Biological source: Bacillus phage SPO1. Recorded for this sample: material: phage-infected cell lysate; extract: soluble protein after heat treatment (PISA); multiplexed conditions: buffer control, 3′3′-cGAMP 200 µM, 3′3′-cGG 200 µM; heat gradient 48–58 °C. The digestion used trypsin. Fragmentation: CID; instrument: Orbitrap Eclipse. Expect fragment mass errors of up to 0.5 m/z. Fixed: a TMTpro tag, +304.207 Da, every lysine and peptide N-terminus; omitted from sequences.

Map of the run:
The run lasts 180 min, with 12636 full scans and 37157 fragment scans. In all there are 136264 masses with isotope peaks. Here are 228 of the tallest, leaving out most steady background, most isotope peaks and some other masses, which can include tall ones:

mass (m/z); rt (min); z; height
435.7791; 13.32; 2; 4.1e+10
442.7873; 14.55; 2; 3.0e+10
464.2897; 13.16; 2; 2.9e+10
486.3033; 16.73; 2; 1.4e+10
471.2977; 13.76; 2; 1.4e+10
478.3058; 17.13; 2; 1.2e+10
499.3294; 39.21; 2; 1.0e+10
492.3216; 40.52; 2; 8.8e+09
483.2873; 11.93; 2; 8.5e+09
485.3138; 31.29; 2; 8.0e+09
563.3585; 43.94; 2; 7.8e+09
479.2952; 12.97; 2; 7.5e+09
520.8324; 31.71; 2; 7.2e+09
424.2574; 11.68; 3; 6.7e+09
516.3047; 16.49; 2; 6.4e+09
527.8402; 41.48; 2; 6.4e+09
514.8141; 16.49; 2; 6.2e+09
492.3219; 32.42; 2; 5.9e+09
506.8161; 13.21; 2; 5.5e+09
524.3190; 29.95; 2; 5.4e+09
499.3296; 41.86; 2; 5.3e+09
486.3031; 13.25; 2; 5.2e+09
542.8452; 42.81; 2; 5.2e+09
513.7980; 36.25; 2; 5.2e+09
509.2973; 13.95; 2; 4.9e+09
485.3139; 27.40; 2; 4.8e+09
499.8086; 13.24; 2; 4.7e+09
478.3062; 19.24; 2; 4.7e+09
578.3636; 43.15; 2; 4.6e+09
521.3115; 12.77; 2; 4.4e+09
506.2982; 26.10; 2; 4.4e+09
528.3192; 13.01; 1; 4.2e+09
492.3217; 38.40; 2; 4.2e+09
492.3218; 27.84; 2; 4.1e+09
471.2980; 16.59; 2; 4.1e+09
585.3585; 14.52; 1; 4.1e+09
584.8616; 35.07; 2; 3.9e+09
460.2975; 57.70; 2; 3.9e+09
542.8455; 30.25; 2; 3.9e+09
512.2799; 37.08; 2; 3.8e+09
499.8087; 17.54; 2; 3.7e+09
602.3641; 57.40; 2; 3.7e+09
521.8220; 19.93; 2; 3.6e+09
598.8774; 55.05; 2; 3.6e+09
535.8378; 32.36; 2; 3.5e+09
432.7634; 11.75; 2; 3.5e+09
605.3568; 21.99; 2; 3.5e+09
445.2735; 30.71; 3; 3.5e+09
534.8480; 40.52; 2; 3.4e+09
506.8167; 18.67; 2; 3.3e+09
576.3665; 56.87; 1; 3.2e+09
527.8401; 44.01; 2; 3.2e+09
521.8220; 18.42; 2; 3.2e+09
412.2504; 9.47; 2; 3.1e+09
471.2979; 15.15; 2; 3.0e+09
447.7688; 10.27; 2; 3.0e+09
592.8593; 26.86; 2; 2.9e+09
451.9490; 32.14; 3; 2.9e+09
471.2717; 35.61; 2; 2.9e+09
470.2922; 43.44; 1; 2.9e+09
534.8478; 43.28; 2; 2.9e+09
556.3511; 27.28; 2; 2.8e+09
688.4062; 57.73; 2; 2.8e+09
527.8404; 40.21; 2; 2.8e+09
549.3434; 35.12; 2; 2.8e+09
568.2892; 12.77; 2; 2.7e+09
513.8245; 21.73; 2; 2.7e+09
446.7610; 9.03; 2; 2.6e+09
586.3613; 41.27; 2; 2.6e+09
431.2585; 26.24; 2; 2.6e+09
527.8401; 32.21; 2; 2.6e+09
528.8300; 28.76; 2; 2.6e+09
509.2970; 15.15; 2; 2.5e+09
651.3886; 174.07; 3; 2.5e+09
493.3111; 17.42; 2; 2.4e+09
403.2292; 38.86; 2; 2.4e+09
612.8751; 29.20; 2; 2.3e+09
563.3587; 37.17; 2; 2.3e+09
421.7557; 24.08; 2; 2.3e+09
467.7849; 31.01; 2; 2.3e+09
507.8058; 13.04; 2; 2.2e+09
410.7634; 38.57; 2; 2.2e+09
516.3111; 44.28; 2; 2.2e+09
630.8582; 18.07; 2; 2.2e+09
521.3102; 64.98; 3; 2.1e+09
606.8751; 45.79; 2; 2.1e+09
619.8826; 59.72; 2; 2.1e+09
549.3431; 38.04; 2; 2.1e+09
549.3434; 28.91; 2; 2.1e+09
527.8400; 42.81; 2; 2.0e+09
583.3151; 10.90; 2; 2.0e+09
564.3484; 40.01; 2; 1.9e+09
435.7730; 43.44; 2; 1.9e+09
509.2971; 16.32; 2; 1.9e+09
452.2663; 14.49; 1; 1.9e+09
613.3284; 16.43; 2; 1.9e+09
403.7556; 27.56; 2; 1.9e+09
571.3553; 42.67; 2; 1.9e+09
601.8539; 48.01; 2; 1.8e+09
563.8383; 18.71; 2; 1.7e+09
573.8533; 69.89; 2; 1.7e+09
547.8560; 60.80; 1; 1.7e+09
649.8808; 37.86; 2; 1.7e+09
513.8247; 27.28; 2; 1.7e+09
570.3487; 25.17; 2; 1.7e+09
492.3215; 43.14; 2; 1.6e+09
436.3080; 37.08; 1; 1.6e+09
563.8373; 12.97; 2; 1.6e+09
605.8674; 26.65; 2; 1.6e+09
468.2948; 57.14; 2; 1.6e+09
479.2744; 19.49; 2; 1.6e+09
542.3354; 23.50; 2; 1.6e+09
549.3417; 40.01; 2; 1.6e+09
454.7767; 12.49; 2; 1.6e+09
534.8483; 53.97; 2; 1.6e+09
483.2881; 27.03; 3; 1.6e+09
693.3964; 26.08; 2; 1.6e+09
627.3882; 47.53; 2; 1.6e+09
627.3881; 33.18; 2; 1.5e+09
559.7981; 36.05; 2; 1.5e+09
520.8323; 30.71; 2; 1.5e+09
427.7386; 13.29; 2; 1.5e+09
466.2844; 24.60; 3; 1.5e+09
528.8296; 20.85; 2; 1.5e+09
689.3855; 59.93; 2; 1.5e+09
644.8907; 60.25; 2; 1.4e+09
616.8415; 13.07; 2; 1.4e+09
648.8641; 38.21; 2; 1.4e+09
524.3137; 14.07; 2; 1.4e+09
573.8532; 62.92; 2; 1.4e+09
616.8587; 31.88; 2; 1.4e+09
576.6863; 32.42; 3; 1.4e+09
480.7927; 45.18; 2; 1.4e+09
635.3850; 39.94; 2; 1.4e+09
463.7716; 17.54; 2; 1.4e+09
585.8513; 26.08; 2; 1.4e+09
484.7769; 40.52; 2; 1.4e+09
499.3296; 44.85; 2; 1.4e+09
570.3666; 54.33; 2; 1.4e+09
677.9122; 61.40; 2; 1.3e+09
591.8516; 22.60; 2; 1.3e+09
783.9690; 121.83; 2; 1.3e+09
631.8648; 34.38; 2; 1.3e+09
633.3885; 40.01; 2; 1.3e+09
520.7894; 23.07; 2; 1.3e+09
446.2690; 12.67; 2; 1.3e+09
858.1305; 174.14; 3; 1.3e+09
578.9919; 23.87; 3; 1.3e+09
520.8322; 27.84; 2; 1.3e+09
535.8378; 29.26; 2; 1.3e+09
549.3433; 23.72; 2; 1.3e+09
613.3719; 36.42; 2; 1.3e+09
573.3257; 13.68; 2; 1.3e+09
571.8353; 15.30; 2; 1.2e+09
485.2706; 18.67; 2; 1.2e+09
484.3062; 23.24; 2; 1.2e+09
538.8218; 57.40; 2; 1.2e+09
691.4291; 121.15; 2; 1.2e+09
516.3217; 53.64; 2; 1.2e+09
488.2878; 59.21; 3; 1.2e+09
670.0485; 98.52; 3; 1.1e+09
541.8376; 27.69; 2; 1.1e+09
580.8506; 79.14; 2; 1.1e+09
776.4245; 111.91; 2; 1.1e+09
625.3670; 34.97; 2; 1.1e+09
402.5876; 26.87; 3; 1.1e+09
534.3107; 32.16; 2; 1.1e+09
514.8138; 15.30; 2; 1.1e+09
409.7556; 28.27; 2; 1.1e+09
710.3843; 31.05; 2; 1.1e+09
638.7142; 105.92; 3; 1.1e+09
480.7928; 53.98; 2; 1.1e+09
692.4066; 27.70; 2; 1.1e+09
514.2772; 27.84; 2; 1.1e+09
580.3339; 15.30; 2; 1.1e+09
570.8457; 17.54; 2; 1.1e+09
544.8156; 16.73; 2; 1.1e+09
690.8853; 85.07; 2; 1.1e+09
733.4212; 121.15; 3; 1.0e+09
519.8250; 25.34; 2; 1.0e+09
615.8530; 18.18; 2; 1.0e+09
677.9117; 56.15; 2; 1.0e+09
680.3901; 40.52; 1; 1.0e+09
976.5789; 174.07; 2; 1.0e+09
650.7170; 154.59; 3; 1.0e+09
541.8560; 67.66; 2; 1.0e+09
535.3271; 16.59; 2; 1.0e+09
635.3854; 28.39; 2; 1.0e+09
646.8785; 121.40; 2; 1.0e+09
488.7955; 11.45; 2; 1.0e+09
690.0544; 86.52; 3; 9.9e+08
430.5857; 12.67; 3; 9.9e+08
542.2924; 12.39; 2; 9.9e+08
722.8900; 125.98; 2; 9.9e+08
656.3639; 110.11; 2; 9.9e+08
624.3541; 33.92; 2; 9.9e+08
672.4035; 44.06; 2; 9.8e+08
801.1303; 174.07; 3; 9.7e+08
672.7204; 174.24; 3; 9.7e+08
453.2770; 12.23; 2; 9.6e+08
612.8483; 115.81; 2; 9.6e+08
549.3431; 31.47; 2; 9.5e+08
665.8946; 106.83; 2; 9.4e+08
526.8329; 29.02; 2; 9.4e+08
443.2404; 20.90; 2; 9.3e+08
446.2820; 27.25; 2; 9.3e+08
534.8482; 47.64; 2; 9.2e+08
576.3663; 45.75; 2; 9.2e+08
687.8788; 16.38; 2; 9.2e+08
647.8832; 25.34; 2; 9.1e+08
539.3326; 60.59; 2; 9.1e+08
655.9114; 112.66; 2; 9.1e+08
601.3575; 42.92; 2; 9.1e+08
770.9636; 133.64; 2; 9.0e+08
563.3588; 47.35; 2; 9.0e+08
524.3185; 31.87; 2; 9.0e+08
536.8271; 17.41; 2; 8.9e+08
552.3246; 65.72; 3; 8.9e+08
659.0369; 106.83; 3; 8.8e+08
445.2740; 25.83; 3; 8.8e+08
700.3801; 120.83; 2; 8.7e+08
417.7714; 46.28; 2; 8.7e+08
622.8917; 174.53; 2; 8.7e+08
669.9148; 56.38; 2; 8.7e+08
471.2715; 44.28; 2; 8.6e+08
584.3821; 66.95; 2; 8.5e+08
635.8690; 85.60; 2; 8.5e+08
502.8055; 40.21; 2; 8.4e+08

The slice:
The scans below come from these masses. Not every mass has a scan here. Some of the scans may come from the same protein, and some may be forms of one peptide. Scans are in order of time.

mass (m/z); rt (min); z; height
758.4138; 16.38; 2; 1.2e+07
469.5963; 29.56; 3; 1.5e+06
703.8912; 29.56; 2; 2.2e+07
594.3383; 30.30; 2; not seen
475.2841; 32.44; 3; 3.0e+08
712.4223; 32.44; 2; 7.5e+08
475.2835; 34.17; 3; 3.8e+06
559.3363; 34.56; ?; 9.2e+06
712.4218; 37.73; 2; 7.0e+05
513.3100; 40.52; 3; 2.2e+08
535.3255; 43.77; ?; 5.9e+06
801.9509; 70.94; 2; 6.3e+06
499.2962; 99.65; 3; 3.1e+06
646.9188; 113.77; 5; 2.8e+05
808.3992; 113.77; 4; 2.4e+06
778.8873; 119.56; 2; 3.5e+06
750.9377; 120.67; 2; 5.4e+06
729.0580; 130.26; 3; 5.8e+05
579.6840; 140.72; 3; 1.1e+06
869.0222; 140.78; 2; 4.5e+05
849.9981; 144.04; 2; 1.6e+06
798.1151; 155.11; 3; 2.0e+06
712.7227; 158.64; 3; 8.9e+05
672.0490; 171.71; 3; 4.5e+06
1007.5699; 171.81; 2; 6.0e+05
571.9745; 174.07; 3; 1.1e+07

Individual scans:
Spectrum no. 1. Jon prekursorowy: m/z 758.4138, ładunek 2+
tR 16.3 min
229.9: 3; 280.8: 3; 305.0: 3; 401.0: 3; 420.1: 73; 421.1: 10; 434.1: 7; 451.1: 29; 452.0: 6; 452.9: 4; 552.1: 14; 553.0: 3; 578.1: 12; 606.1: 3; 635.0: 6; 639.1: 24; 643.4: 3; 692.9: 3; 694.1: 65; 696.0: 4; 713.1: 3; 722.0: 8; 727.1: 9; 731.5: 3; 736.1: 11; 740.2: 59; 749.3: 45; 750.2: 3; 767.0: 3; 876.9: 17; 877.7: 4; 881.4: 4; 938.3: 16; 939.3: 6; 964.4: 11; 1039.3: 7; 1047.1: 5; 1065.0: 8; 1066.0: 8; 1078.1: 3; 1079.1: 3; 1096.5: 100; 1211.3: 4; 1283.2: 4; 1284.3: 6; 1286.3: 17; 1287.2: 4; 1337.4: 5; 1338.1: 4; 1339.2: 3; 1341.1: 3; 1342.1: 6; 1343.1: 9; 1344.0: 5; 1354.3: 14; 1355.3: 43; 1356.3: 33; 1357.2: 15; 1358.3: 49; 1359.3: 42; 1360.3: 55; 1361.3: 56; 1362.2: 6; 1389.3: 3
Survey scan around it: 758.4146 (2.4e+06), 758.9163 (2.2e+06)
Best candidate: DGTGNQSTK
Confidence in the match: 0.99
Other contenders: none found
Annotation: y8 at 1096.5; b1 at 420.1; precursor-H2O++ at 749.3; y1 at 451.1; y3 at 639.1; y6 at 938.3; y2 at 552.1; b3 at 578.1; b7 at 964.4; b1 iso1 at 421.1; y1-NH3 at 434.1; y7 at 1039.3; y1 iso1 at 452.0; b4 at 635.0; y6 iso1 at 939.3; y5 at 881.4; y2 iso1 at 553.0

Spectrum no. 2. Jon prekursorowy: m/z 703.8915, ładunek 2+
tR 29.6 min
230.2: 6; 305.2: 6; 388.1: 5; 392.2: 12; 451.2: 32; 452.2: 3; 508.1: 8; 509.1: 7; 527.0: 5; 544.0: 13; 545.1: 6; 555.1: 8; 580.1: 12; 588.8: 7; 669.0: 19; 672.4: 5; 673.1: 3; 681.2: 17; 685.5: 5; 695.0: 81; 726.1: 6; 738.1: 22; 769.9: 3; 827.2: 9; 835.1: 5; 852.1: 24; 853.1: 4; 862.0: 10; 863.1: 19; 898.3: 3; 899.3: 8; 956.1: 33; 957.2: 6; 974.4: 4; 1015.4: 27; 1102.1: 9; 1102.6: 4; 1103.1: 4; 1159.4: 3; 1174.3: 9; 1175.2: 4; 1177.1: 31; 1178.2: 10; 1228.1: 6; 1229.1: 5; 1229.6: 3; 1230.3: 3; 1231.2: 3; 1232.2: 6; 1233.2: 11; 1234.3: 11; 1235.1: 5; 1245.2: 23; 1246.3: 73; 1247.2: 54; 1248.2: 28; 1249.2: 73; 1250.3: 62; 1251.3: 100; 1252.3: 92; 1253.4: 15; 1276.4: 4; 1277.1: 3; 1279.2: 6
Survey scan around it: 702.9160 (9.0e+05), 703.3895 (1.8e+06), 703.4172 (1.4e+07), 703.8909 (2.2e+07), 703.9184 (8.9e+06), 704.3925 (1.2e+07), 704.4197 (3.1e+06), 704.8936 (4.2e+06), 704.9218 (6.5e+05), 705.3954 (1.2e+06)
Best candidate: SYNGTEK
Confidence in the match: 0.98
Other contenders: none found
Annotation: precursor-H2O++ at 695.0; b6 at 956.1; y1 at 451.2; y6 at 1015.4; y5 at 852.1; y4 at 738.1; b3 at 669.0; y3 at 681.2; b1 at 392.2; y2 at 580.1; b5 at 827.2; y6++ at 508.1; b2 at 555.1; b4 at 726.1; b6 iso1 at 957.2; a2 at 527.0; y5 iso1 at 853.1; y1 iso1 at 452.2

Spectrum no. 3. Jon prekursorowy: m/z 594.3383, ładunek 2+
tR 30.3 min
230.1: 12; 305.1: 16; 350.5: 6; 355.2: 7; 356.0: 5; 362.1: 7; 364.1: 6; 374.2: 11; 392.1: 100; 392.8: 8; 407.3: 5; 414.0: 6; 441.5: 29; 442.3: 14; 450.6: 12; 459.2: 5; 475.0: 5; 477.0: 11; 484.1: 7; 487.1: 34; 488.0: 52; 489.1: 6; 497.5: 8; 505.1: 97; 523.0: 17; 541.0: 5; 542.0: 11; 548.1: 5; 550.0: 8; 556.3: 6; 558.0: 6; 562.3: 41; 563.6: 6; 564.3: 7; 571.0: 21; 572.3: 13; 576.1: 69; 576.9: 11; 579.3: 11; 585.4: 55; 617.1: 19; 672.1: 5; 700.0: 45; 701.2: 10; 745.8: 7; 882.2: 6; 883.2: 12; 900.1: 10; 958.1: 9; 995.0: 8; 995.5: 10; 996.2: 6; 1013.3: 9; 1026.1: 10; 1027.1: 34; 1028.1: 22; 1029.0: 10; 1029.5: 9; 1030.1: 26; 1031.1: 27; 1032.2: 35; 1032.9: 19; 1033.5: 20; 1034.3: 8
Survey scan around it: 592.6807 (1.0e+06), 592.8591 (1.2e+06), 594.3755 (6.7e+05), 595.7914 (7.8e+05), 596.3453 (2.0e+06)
Best candidate: HEEISIR
Confidence in the match: 0.98
Other contenders: none found
Annotation: precursor-H2O++ at 585.4; y4 at 488.0; b3 at 700.0; b2 at 571.0; y5 at 617.1; b5++ at 450.6; b5 at 900.1; b3 iso1 at 701.2; b6 at 1013.3; a1 at 414.0; y4 iso1 at 489.1; b5-H2O at 882.2; a3 at 672.1

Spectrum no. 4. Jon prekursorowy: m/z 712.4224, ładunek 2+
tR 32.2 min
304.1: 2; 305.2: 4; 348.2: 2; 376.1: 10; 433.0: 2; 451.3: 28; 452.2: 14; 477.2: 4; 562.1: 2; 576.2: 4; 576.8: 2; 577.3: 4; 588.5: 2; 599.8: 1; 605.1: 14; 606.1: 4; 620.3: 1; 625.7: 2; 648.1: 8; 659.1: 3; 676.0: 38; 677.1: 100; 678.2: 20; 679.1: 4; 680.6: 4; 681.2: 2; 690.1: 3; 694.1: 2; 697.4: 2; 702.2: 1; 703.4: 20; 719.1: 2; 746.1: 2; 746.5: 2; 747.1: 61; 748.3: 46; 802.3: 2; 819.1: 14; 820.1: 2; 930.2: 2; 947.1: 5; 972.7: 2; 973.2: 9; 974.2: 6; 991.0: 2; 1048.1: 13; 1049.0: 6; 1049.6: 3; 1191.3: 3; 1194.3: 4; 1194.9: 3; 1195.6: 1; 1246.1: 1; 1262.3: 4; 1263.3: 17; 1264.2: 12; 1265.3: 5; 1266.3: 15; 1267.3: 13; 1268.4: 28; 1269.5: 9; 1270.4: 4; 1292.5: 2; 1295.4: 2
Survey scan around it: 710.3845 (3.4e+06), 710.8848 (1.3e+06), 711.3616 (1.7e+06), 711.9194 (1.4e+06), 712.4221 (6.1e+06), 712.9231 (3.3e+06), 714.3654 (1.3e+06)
Best candidate: ATQAAPEK
Confidence in the match: 0.99
Other contenders: none found
Annotation: y3 at 677.1; b5 at 747.1; b4 at 676.0; y1 at 451.3; precursor-H2O++ at 703.4; y3 iso1 at 678.2; y5 at 819.1; b3 at 605.1; b1 at 376.1; b7 at 973.2; a4 at 648.1; b7 iso1 at 974.2; y6 at 947.1; b3 iso1 at 606.1; b2 at 477.2; y6-NH3 at 930.2; y1-H2O at 433.0; y5 iso1 at 820.1

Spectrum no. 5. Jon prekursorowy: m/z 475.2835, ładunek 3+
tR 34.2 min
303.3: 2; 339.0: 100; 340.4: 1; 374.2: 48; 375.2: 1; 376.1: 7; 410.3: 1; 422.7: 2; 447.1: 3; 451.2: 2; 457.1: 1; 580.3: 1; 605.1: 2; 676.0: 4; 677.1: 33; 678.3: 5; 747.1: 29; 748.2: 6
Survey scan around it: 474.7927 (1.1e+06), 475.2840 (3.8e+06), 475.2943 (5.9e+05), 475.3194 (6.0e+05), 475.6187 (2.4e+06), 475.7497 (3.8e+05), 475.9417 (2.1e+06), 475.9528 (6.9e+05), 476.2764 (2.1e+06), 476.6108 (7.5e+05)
The same neutral mass as scan 4, in a different charge state, but 2 min later. Shared peaks include that scan's b1, b3, b4, b5, y1 and y3.
Best candidate: ATQAAPEK
Confidence in the match: 0.99
Other contenders: none found
Annotation: b4++ or y3++ at 339.0; b5++ at 374.2; y3 at 677.1; b5 at 747.1; b1 at 376.1; y3 iso1 at 678.3; b4 at 676.0; b3 at 605.1; b6++ at 422.7; y1 at 451.2

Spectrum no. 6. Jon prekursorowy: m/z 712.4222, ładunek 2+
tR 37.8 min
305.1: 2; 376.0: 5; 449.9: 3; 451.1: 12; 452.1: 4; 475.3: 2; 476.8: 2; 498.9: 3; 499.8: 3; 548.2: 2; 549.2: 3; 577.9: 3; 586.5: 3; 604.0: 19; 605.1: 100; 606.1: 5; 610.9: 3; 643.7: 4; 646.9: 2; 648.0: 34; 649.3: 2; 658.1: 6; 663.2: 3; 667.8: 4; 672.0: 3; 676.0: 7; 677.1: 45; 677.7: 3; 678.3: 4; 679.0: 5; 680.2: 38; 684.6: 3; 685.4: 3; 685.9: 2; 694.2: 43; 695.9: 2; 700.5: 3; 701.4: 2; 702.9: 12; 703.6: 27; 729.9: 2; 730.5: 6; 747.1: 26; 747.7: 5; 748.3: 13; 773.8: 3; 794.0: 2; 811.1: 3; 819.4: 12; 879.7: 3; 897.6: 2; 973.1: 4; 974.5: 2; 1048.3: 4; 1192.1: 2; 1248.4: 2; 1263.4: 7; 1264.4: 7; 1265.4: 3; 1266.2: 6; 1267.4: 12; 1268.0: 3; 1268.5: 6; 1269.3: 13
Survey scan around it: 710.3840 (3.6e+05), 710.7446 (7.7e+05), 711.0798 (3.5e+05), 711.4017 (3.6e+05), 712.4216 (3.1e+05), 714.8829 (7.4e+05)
The same precursor as scan 4, but 6 min later. The peaks in common include scan 4's b1, b3, b5, y1, y3 and y5.
Best candidate: ATQAAPEK
Confidence in the match: 0.95
Other contenders: none found
Annotation: b3 at 605.1; y3 at 677.1; b5 at 747.1; y5 at 819.4; precursor-H2O++ at 702.9; y1 at 451.1; b4-H2O at 658.1; b1 at 376.0; b3 iso1 at 606.1; y1 iso1 at 452.1; y7 at 1048.3

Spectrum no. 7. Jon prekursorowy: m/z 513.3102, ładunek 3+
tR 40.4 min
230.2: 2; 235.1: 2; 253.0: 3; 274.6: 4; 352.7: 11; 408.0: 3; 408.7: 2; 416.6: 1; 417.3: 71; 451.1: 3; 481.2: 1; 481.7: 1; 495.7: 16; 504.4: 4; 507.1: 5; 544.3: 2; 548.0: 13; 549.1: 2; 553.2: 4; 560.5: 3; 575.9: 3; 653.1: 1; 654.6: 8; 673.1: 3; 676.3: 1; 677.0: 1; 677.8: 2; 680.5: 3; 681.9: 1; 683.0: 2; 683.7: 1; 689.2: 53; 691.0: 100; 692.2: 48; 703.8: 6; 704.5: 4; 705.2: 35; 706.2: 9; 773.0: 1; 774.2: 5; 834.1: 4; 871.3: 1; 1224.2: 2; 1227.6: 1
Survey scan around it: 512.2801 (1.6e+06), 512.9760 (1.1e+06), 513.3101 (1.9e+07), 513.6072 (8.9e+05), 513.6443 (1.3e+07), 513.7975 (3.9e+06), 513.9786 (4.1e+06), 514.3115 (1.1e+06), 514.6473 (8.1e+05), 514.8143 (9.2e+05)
Best candidate: LSAEERPK
Confidence in the match: 0.99
Other contenders: none found
Annotation: y4++ at 417.3; b4 at 705.2; b6++ at 495.7; y2 at 548.0; y3++ or b4++ at 352.7; b4 iso1 at 706.2; precursor-H2O+++ at 507.1; b5 at 834.1; y2++ at 274.6; b2++ at 253.0; y1 at 451.1; y7++ at 560.5; y4-H2O++ at 408.0; b3 at 575.9; y2 iso1 at 549.1

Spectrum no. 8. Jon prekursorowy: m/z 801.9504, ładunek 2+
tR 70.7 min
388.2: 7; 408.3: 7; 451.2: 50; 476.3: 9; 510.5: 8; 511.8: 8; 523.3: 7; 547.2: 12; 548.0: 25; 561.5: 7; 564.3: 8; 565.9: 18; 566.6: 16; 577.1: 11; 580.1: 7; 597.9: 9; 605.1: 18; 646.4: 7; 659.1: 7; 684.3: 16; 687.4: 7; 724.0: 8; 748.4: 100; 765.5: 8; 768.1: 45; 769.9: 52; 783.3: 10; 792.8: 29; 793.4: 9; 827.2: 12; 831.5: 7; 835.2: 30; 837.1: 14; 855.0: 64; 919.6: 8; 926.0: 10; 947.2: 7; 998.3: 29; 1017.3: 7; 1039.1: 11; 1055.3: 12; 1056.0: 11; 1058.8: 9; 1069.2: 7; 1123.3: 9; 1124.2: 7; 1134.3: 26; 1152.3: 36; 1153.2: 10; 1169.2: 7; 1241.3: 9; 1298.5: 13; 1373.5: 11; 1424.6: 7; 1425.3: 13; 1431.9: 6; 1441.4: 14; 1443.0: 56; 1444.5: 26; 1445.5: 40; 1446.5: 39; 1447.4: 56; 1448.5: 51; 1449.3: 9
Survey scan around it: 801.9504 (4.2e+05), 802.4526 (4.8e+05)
Best candidate: GNEYSPSIK
Confidence in the match: 0.99
Other contenders: none found
Annotation: y4 at 748.4; b5 at 855.0; y1 at 451.2; b4 at 768.1; b8 at 1152.3; y5 at 835.2; precursor-H2O++ at 792.8; y6 at 998.3; b8-H2O at 1134.3; b3 at 605.1; b5-H2O at 837.1; y2-NH3 at 547.2; a5 at 827.2; a3 at 577.1; b7 at 1039.1; b8 iso1 at 1153.2; b2 at 476.3; y8 at 1241.3; y2 or y7++ at 564.3

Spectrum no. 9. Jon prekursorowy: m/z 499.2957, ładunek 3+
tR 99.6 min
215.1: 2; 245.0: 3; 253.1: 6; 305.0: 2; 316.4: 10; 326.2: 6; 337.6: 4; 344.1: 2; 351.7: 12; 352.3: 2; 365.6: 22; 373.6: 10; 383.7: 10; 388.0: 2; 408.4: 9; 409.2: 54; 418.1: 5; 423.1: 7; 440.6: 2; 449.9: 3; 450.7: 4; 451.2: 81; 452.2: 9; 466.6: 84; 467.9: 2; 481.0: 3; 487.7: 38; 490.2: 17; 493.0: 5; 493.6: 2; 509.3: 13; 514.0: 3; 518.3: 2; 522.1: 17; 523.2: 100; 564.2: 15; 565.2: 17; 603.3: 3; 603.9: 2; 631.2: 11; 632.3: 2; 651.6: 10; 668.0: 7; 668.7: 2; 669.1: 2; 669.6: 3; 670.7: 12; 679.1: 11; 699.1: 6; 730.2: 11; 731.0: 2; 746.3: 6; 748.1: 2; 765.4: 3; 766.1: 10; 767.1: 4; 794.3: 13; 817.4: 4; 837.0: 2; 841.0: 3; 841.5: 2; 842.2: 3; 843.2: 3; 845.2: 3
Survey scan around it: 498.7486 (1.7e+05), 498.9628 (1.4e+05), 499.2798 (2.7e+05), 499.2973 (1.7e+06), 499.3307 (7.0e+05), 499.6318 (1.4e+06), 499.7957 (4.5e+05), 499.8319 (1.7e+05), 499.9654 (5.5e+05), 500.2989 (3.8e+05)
Best candidate: LFHDDIK
Confidence in the match: 0.99
Other contenders: none found
Annotation: b6++ at 523.2; b5++ or y5++ at 466.6; y1 at 451.2; b4++ at 409.2; b2 at 565.2; y2 at 564.2; y4 at 794.3; b3++ at 351.7; y1 iso1 at 452.2; b1 at 418.1; b4 at 817.4

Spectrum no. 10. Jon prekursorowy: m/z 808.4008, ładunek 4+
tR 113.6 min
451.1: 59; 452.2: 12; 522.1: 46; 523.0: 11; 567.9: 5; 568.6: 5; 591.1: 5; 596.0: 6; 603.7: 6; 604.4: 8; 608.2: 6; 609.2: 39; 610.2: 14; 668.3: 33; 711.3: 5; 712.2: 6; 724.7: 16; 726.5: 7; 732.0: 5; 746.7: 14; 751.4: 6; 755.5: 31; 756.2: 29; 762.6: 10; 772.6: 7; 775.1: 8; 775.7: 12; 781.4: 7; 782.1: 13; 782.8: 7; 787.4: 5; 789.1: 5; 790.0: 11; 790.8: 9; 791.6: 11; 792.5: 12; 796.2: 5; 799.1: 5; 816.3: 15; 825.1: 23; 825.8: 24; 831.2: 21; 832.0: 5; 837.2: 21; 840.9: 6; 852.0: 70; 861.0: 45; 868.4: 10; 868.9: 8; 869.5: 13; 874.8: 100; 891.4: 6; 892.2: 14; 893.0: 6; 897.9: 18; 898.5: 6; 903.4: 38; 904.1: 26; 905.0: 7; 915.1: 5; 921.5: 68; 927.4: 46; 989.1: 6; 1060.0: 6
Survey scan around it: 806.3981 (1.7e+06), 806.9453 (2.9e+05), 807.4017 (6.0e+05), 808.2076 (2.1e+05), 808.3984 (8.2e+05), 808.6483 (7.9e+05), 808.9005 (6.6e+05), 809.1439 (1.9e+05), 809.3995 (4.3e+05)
Best candidate: ALDQANAM[Oxidation]AELNSAPQDDM[Oxidation]ADLSAK
Confidence in the match: 0.90
Other contenders: none found
Annotation: b14-H2O++ at 852.0; y1 at 451.1; y2 at 522.1; b14++ at 861.0; y3 at 609.2; b10++ at 668.3; y13-H2O++ or b13++ at 825.8; y5 at 837.2; b13-H2O++ at 816.3; y3 iso1 at 610.2; y14++ at 892.2; b12++ or y12-H2O++ at 782.1; y1 iso1 at 452.2; y2 iso1 at 523.0; y12++ at 791.6; y6-NH3 at 891.4; y3-H2O at 591.1

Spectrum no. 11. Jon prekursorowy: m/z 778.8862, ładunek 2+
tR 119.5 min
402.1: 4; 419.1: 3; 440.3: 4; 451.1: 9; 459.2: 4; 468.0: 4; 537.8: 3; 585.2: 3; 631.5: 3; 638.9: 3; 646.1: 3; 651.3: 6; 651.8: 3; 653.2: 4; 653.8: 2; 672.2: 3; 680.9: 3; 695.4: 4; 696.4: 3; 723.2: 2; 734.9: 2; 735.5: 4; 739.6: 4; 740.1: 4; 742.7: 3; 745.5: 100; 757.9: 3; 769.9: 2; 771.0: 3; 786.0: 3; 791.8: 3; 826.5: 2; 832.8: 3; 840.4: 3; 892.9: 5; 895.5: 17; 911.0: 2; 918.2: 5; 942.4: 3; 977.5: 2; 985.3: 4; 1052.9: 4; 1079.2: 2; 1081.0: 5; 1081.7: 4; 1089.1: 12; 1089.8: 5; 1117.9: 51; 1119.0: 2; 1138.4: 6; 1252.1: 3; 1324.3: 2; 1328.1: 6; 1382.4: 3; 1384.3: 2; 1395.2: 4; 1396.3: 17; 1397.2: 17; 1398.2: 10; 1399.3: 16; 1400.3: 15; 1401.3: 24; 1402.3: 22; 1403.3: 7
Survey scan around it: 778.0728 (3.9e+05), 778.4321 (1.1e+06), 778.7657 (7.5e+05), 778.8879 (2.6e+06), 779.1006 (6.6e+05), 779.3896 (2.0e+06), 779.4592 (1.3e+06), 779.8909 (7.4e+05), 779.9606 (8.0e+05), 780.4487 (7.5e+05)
Best candidate: YSSEFYGPFR
Confidence in the match: 0.90
Other contenders: none found
Annotation: y9 at 1089.1; b7 at 1138.4; b5 at 918.2; y3-NH3 at 402.1; b1 at 468.0; b9 at 1382.4; y6 at 786.0; b4 at 771.0; y3 at 419.1

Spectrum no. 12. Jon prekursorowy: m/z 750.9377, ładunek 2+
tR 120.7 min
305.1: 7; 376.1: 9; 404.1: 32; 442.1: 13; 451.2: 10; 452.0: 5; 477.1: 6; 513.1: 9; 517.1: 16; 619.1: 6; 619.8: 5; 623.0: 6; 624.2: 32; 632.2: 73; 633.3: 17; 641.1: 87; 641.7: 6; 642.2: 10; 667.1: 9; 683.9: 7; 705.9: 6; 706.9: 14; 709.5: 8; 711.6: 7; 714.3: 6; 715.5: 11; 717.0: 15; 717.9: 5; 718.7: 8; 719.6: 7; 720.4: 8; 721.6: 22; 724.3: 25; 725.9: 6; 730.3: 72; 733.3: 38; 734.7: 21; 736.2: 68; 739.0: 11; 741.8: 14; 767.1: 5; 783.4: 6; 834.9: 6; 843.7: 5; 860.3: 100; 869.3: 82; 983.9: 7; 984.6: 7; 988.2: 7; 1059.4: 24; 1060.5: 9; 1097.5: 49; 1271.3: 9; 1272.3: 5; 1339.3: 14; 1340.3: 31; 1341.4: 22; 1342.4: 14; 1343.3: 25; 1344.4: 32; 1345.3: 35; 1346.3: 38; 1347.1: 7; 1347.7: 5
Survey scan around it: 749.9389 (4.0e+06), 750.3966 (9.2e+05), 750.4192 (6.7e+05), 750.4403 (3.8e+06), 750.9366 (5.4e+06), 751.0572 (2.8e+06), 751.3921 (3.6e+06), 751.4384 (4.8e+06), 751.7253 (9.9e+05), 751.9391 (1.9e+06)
Best candidate: VIDIDQAPIGR
Confidence in the match: 0.99
Other contenders: none found
Annotation: b5 at 860.3; y6 at 641.1; y8 at 869.3; b3 at 632.2; y10 at 1097.5; y6-NH3 at 624.2; b1 at 404.1; b7 at 1059.4; b3 iso1 at 633.3; b2 at 517.1; precursor-H2O++ at 741.8; y4 at 442.1; b7 iso1 at 1060.5; y5 at 513.1; a1 at 376.1

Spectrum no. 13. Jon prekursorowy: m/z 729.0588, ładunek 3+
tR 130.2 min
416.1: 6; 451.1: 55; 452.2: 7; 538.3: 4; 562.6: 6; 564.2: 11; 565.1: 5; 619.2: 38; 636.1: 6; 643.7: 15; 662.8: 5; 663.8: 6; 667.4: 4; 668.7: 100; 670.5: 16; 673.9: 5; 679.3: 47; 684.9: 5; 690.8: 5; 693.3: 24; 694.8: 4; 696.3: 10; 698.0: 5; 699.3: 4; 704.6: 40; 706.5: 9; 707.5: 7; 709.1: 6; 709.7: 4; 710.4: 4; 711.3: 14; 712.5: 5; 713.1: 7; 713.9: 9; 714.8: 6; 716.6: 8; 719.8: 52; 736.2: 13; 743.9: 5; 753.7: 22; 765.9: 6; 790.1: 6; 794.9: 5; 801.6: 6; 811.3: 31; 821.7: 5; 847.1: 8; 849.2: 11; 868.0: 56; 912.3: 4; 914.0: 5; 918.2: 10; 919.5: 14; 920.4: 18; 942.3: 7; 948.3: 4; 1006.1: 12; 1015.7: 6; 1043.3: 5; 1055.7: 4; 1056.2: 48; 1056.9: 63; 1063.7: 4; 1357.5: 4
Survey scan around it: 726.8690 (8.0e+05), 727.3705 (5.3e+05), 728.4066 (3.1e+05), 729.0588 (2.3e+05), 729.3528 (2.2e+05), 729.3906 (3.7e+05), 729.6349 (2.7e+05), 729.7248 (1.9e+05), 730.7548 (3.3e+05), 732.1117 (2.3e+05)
Best candidate: NDEM[Oxidation]EGQIVIGDLK
Confidence in the match: 0.99
Other contenders: none found
Annotation: b9++ at 668.7; b13++ at 868.0; y1 at 451.1; y3 at 679.3; b8++ at 619.2; b12++ at 811.3; b11++ at 753.7; y4 at 736.2; y5 at 849.2; y2 at 564.2; y1 iso1 at 452.2; b7++ at 562.6; y2 iso1 at 565.1; y6 at 948.3

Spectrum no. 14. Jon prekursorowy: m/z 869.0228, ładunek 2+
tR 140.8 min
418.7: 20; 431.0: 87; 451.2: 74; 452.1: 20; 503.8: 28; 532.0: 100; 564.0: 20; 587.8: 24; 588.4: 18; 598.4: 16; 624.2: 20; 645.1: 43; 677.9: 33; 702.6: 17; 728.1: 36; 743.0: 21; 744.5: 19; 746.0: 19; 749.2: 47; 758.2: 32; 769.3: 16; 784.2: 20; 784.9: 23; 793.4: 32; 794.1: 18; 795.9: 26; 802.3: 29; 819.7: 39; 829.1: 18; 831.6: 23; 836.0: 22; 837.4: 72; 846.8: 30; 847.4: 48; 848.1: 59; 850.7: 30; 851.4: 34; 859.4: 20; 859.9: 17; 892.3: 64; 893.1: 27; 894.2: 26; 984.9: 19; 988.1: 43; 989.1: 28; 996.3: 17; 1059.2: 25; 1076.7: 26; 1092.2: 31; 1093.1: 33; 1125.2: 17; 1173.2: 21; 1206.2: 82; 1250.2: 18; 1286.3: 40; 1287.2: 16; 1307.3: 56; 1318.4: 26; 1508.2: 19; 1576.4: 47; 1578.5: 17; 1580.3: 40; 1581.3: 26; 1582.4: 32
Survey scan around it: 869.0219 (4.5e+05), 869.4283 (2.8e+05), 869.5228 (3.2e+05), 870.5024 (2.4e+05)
Best candidate: NIILDDANLK
Confidence in the match: 0.99
Other contenders: none found
Annotation: b2 at 532.0; y1 at 451.2; y4 at 749.2; b3 at 645.1; b6 at 988.1; b9 at 1286.3; b4 at 758.2; y7 at 1092.2; b6 iso1 at 989.1; y9 at 1318.4; b7 at 1059.2; b8 at 1173.2; y2 at 564.0; y1 iso1 at 452.1; precursor-H2O++ at 859.9; b9 iso1 at 1287.2

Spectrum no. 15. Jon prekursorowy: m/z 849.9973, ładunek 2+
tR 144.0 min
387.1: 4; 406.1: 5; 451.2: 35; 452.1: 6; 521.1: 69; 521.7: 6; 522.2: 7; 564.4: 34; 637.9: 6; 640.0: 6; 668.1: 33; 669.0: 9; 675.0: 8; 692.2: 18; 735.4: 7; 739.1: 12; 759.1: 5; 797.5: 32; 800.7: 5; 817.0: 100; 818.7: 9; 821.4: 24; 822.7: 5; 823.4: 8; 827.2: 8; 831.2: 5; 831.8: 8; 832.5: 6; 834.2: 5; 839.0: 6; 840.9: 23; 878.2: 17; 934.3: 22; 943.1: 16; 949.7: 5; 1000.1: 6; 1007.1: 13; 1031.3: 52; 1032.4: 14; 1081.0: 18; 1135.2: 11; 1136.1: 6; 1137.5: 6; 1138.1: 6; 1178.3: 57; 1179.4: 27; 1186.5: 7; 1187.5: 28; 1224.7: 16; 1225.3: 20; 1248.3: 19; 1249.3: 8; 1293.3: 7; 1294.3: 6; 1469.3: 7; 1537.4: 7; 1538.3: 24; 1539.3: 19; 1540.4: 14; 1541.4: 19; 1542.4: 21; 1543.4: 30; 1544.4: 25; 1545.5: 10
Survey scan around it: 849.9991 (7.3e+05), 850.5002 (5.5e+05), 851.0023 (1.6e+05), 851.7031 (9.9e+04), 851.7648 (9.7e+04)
Best candidate: TDFPIEQLK
Confidence in the match: 0.99
Other contenders: none found
Annotation: b2 at 521.1; y7 at 1178.3; y6 at 1031.3; y1 at 451.2; y2 at 564.4; b3 at 668.1; y7 iso1 at 1179.4; y4 at 821.4; precursor-H2O++ at 840.9; y5 at 934.3; b8 at 1248.3; y3 at 692.2; b5 at 878.2; y6 iso1 at 1032.4; b6 at 1007.1; b7 at 1135.2; b3 iso1 at 669.0; b8 iso1 at 1249.3; a3 at 640.0; y1 iso1 at 452.1; b7 iso1 at 1136.1; b1 at 406.1

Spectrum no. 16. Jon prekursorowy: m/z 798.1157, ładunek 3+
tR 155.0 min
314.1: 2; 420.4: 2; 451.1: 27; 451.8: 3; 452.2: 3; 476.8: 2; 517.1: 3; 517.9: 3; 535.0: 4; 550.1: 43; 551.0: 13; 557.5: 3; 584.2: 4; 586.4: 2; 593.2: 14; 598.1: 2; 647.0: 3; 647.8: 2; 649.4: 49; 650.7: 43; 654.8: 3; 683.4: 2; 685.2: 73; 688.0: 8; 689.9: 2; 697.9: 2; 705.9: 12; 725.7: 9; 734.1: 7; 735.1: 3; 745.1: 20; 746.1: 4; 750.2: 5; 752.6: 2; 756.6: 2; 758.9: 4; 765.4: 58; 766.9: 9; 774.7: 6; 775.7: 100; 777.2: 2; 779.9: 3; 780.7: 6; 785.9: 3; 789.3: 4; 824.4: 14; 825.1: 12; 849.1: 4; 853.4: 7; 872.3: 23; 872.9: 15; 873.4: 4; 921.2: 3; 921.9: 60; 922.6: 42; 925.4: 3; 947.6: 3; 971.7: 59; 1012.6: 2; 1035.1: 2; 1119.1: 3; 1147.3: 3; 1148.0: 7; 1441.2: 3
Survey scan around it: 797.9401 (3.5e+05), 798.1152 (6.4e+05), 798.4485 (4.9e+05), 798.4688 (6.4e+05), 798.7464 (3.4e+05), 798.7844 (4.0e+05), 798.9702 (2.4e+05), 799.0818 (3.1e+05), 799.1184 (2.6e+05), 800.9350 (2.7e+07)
Best candidate: GQHIVLDVEDGEFVVK
Confidence in the match: 0.99
Other contenders: none found
Annotation: b14++ at 921.9; b15++ at 971.7; y3 at 649.4; y2 at 550.1; y1 at 451.1; b13++ at 872.3; y2 iso1 at 551.0; b10++ at 705.9; b11-NH3++ or b11-H2O++ at 725.7; y5 at 925.4; b6++ at 476.8; y11++ at 777.2; b3++ at 314.1

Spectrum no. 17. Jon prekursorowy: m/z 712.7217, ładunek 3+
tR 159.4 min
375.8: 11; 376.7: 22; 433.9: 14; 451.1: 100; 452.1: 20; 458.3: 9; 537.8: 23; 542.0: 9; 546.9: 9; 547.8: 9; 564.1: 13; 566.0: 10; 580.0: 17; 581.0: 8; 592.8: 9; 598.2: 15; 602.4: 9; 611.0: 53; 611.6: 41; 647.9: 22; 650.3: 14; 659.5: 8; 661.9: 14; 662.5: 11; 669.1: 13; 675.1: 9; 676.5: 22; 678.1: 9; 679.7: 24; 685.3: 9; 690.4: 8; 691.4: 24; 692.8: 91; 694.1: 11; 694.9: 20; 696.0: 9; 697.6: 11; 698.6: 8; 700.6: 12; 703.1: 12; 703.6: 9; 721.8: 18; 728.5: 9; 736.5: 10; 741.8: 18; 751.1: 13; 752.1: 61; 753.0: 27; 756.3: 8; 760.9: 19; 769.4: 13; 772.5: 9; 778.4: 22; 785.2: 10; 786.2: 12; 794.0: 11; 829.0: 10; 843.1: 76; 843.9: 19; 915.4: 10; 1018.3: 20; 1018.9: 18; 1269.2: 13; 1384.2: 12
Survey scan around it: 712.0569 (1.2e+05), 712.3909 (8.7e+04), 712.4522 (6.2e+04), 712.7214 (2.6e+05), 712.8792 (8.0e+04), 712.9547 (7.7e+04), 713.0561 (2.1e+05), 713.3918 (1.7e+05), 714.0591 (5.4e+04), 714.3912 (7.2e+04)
Best candidate: AEVEIEVM[Oxidation]YPGFK
Confidence in the match: 0.99
Other contenders: none found
Annotation: y1 at 451.1; b9++ at 692.8; b12++ at 843.1; y4 at 752.1; b8++ at 611.0; y4 iso1 at 753.0; b7++ at 537.8; y4++ at 376.7; y1 iso1 at 452.1; b11-H2O++ at 760.9; y2 at 598.2; y5 at 915.4; b8-H2O++ at 602.4; y5++ at 458.3

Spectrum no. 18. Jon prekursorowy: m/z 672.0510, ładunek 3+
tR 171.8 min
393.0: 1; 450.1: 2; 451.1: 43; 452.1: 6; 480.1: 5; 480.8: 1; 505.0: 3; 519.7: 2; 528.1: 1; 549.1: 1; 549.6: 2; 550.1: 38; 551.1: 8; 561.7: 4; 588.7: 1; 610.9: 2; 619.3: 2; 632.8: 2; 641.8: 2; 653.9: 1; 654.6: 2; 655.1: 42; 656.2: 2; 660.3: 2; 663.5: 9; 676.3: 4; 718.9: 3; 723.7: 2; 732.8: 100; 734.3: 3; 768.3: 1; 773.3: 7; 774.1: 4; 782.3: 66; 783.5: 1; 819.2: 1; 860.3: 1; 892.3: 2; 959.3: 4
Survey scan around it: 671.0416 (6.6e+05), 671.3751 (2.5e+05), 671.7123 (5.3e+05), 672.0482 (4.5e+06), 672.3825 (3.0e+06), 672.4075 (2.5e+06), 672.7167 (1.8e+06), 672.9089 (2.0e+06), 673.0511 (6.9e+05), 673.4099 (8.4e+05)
Best candidate: SIPEEVYDNLVK
Confidence in the match: 0.99
Other contenders: none found
Annotation: b10++ at 732.8; b11++ at 782.3; y1 at 451.1; y2 at 550.1; y2 iso1 at 551.1; b11-H2O++ at 773.3; y1 iso1 at 452.1; b6++ at 480.1; b7++ at 561.7; b6 at 959.3; b9++ at 676.3

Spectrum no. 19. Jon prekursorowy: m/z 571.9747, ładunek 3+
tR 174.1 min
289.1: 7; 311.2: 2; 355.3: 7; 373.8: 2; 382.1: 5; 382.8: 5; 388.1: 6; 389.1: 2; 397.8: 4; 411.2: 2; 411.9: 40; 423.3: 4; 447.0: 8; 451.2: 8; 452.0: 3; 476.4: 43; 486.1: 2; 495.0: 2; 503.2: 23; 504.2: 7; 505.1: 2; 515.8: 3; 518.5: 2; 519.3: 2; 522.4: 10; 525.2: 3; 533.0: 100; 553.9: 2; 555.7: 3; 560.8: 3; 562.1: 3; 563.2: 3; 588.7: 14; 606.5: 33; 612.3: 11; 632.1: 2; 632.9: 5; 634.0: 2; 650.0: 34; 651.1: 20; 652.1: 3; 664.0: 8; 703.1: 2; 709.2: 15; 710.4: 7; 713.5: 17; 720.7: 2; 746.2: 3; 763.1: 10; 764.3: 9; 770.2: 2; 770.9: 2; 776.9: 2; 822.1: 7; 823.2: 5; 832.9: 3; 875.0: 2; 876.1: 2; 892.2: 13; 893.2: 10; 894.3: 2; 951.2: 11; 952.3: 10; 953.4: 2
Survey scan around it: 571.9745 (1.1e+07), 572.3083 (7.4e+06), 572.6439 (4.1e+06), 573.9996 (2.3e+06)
Best candidate: EQFIEIFDVNR
Confidence in the match: 0.99
Other contenders: none found
Annotation: b6++ at 533.0; b5++ at 476.4; y5 at 650.0; b7++ at 606.5; y8++ or y4 at 503.2; b9++ at 713.5; b3 at 709.2; y7 at 892.2; b5 at 951.2; y6 at 763.1; b3 iso1 at 710.4; y2 at 289.1; y3 at 388.1; y6++ at 382.1; b2 at 562.1; y6-NH3 at 746.2; y3 iso1 at 389.1

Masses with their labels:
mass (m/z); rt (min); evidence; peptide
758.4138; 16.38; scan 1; DGTGNQSTK
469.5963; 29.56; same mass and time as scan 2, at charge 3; SYNGTEK
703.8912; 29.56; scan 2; SYNGTEK
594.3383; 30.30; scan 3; HEEISIR
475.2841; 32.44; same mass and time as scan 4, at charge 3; ATQAAPEK
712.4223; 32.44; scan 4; ATQAAPEK
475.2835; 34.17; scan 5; ATQAAPEK
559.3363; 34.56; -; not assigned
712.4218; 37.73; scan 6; ATQAAPEK
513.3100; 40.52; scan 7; LSAEERPK
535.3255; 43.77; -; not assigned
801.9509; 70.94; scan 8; GNEYSPSIK
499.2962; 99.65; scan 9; LFHDDIK
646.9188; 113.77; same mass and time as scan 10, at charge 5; ALDQANAM[Oxidation]AELNSAPQDDM[Oxidation]ADLSAK
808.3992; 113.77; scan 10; ALDQANAM[Oxidation]AELNSAPQDDM[Oxidation]ADLSAK
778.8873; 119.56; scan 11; YSSEFYGPFR
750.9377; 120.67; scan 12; VIDIDQAPIGR
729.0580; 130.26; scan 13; NDEM[Oxidation]EGQIVIGDLK
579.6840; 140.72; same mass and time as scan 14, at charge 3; NIILDDANLK
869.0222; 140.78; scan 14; NIILDDANLK
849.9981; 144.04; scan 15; TDFPIEQLK
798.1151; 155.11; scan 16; GQHIVLDVEDGEFVVK
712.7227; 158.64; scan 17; AEVEIEVM[Oxidation]YPGFK
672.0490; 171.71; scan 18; SIPEEVYDNLVK
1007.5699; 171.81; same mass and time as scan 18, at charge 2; SIPEEVYDNLVK
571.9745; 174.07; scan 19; EQFIEIFDVNR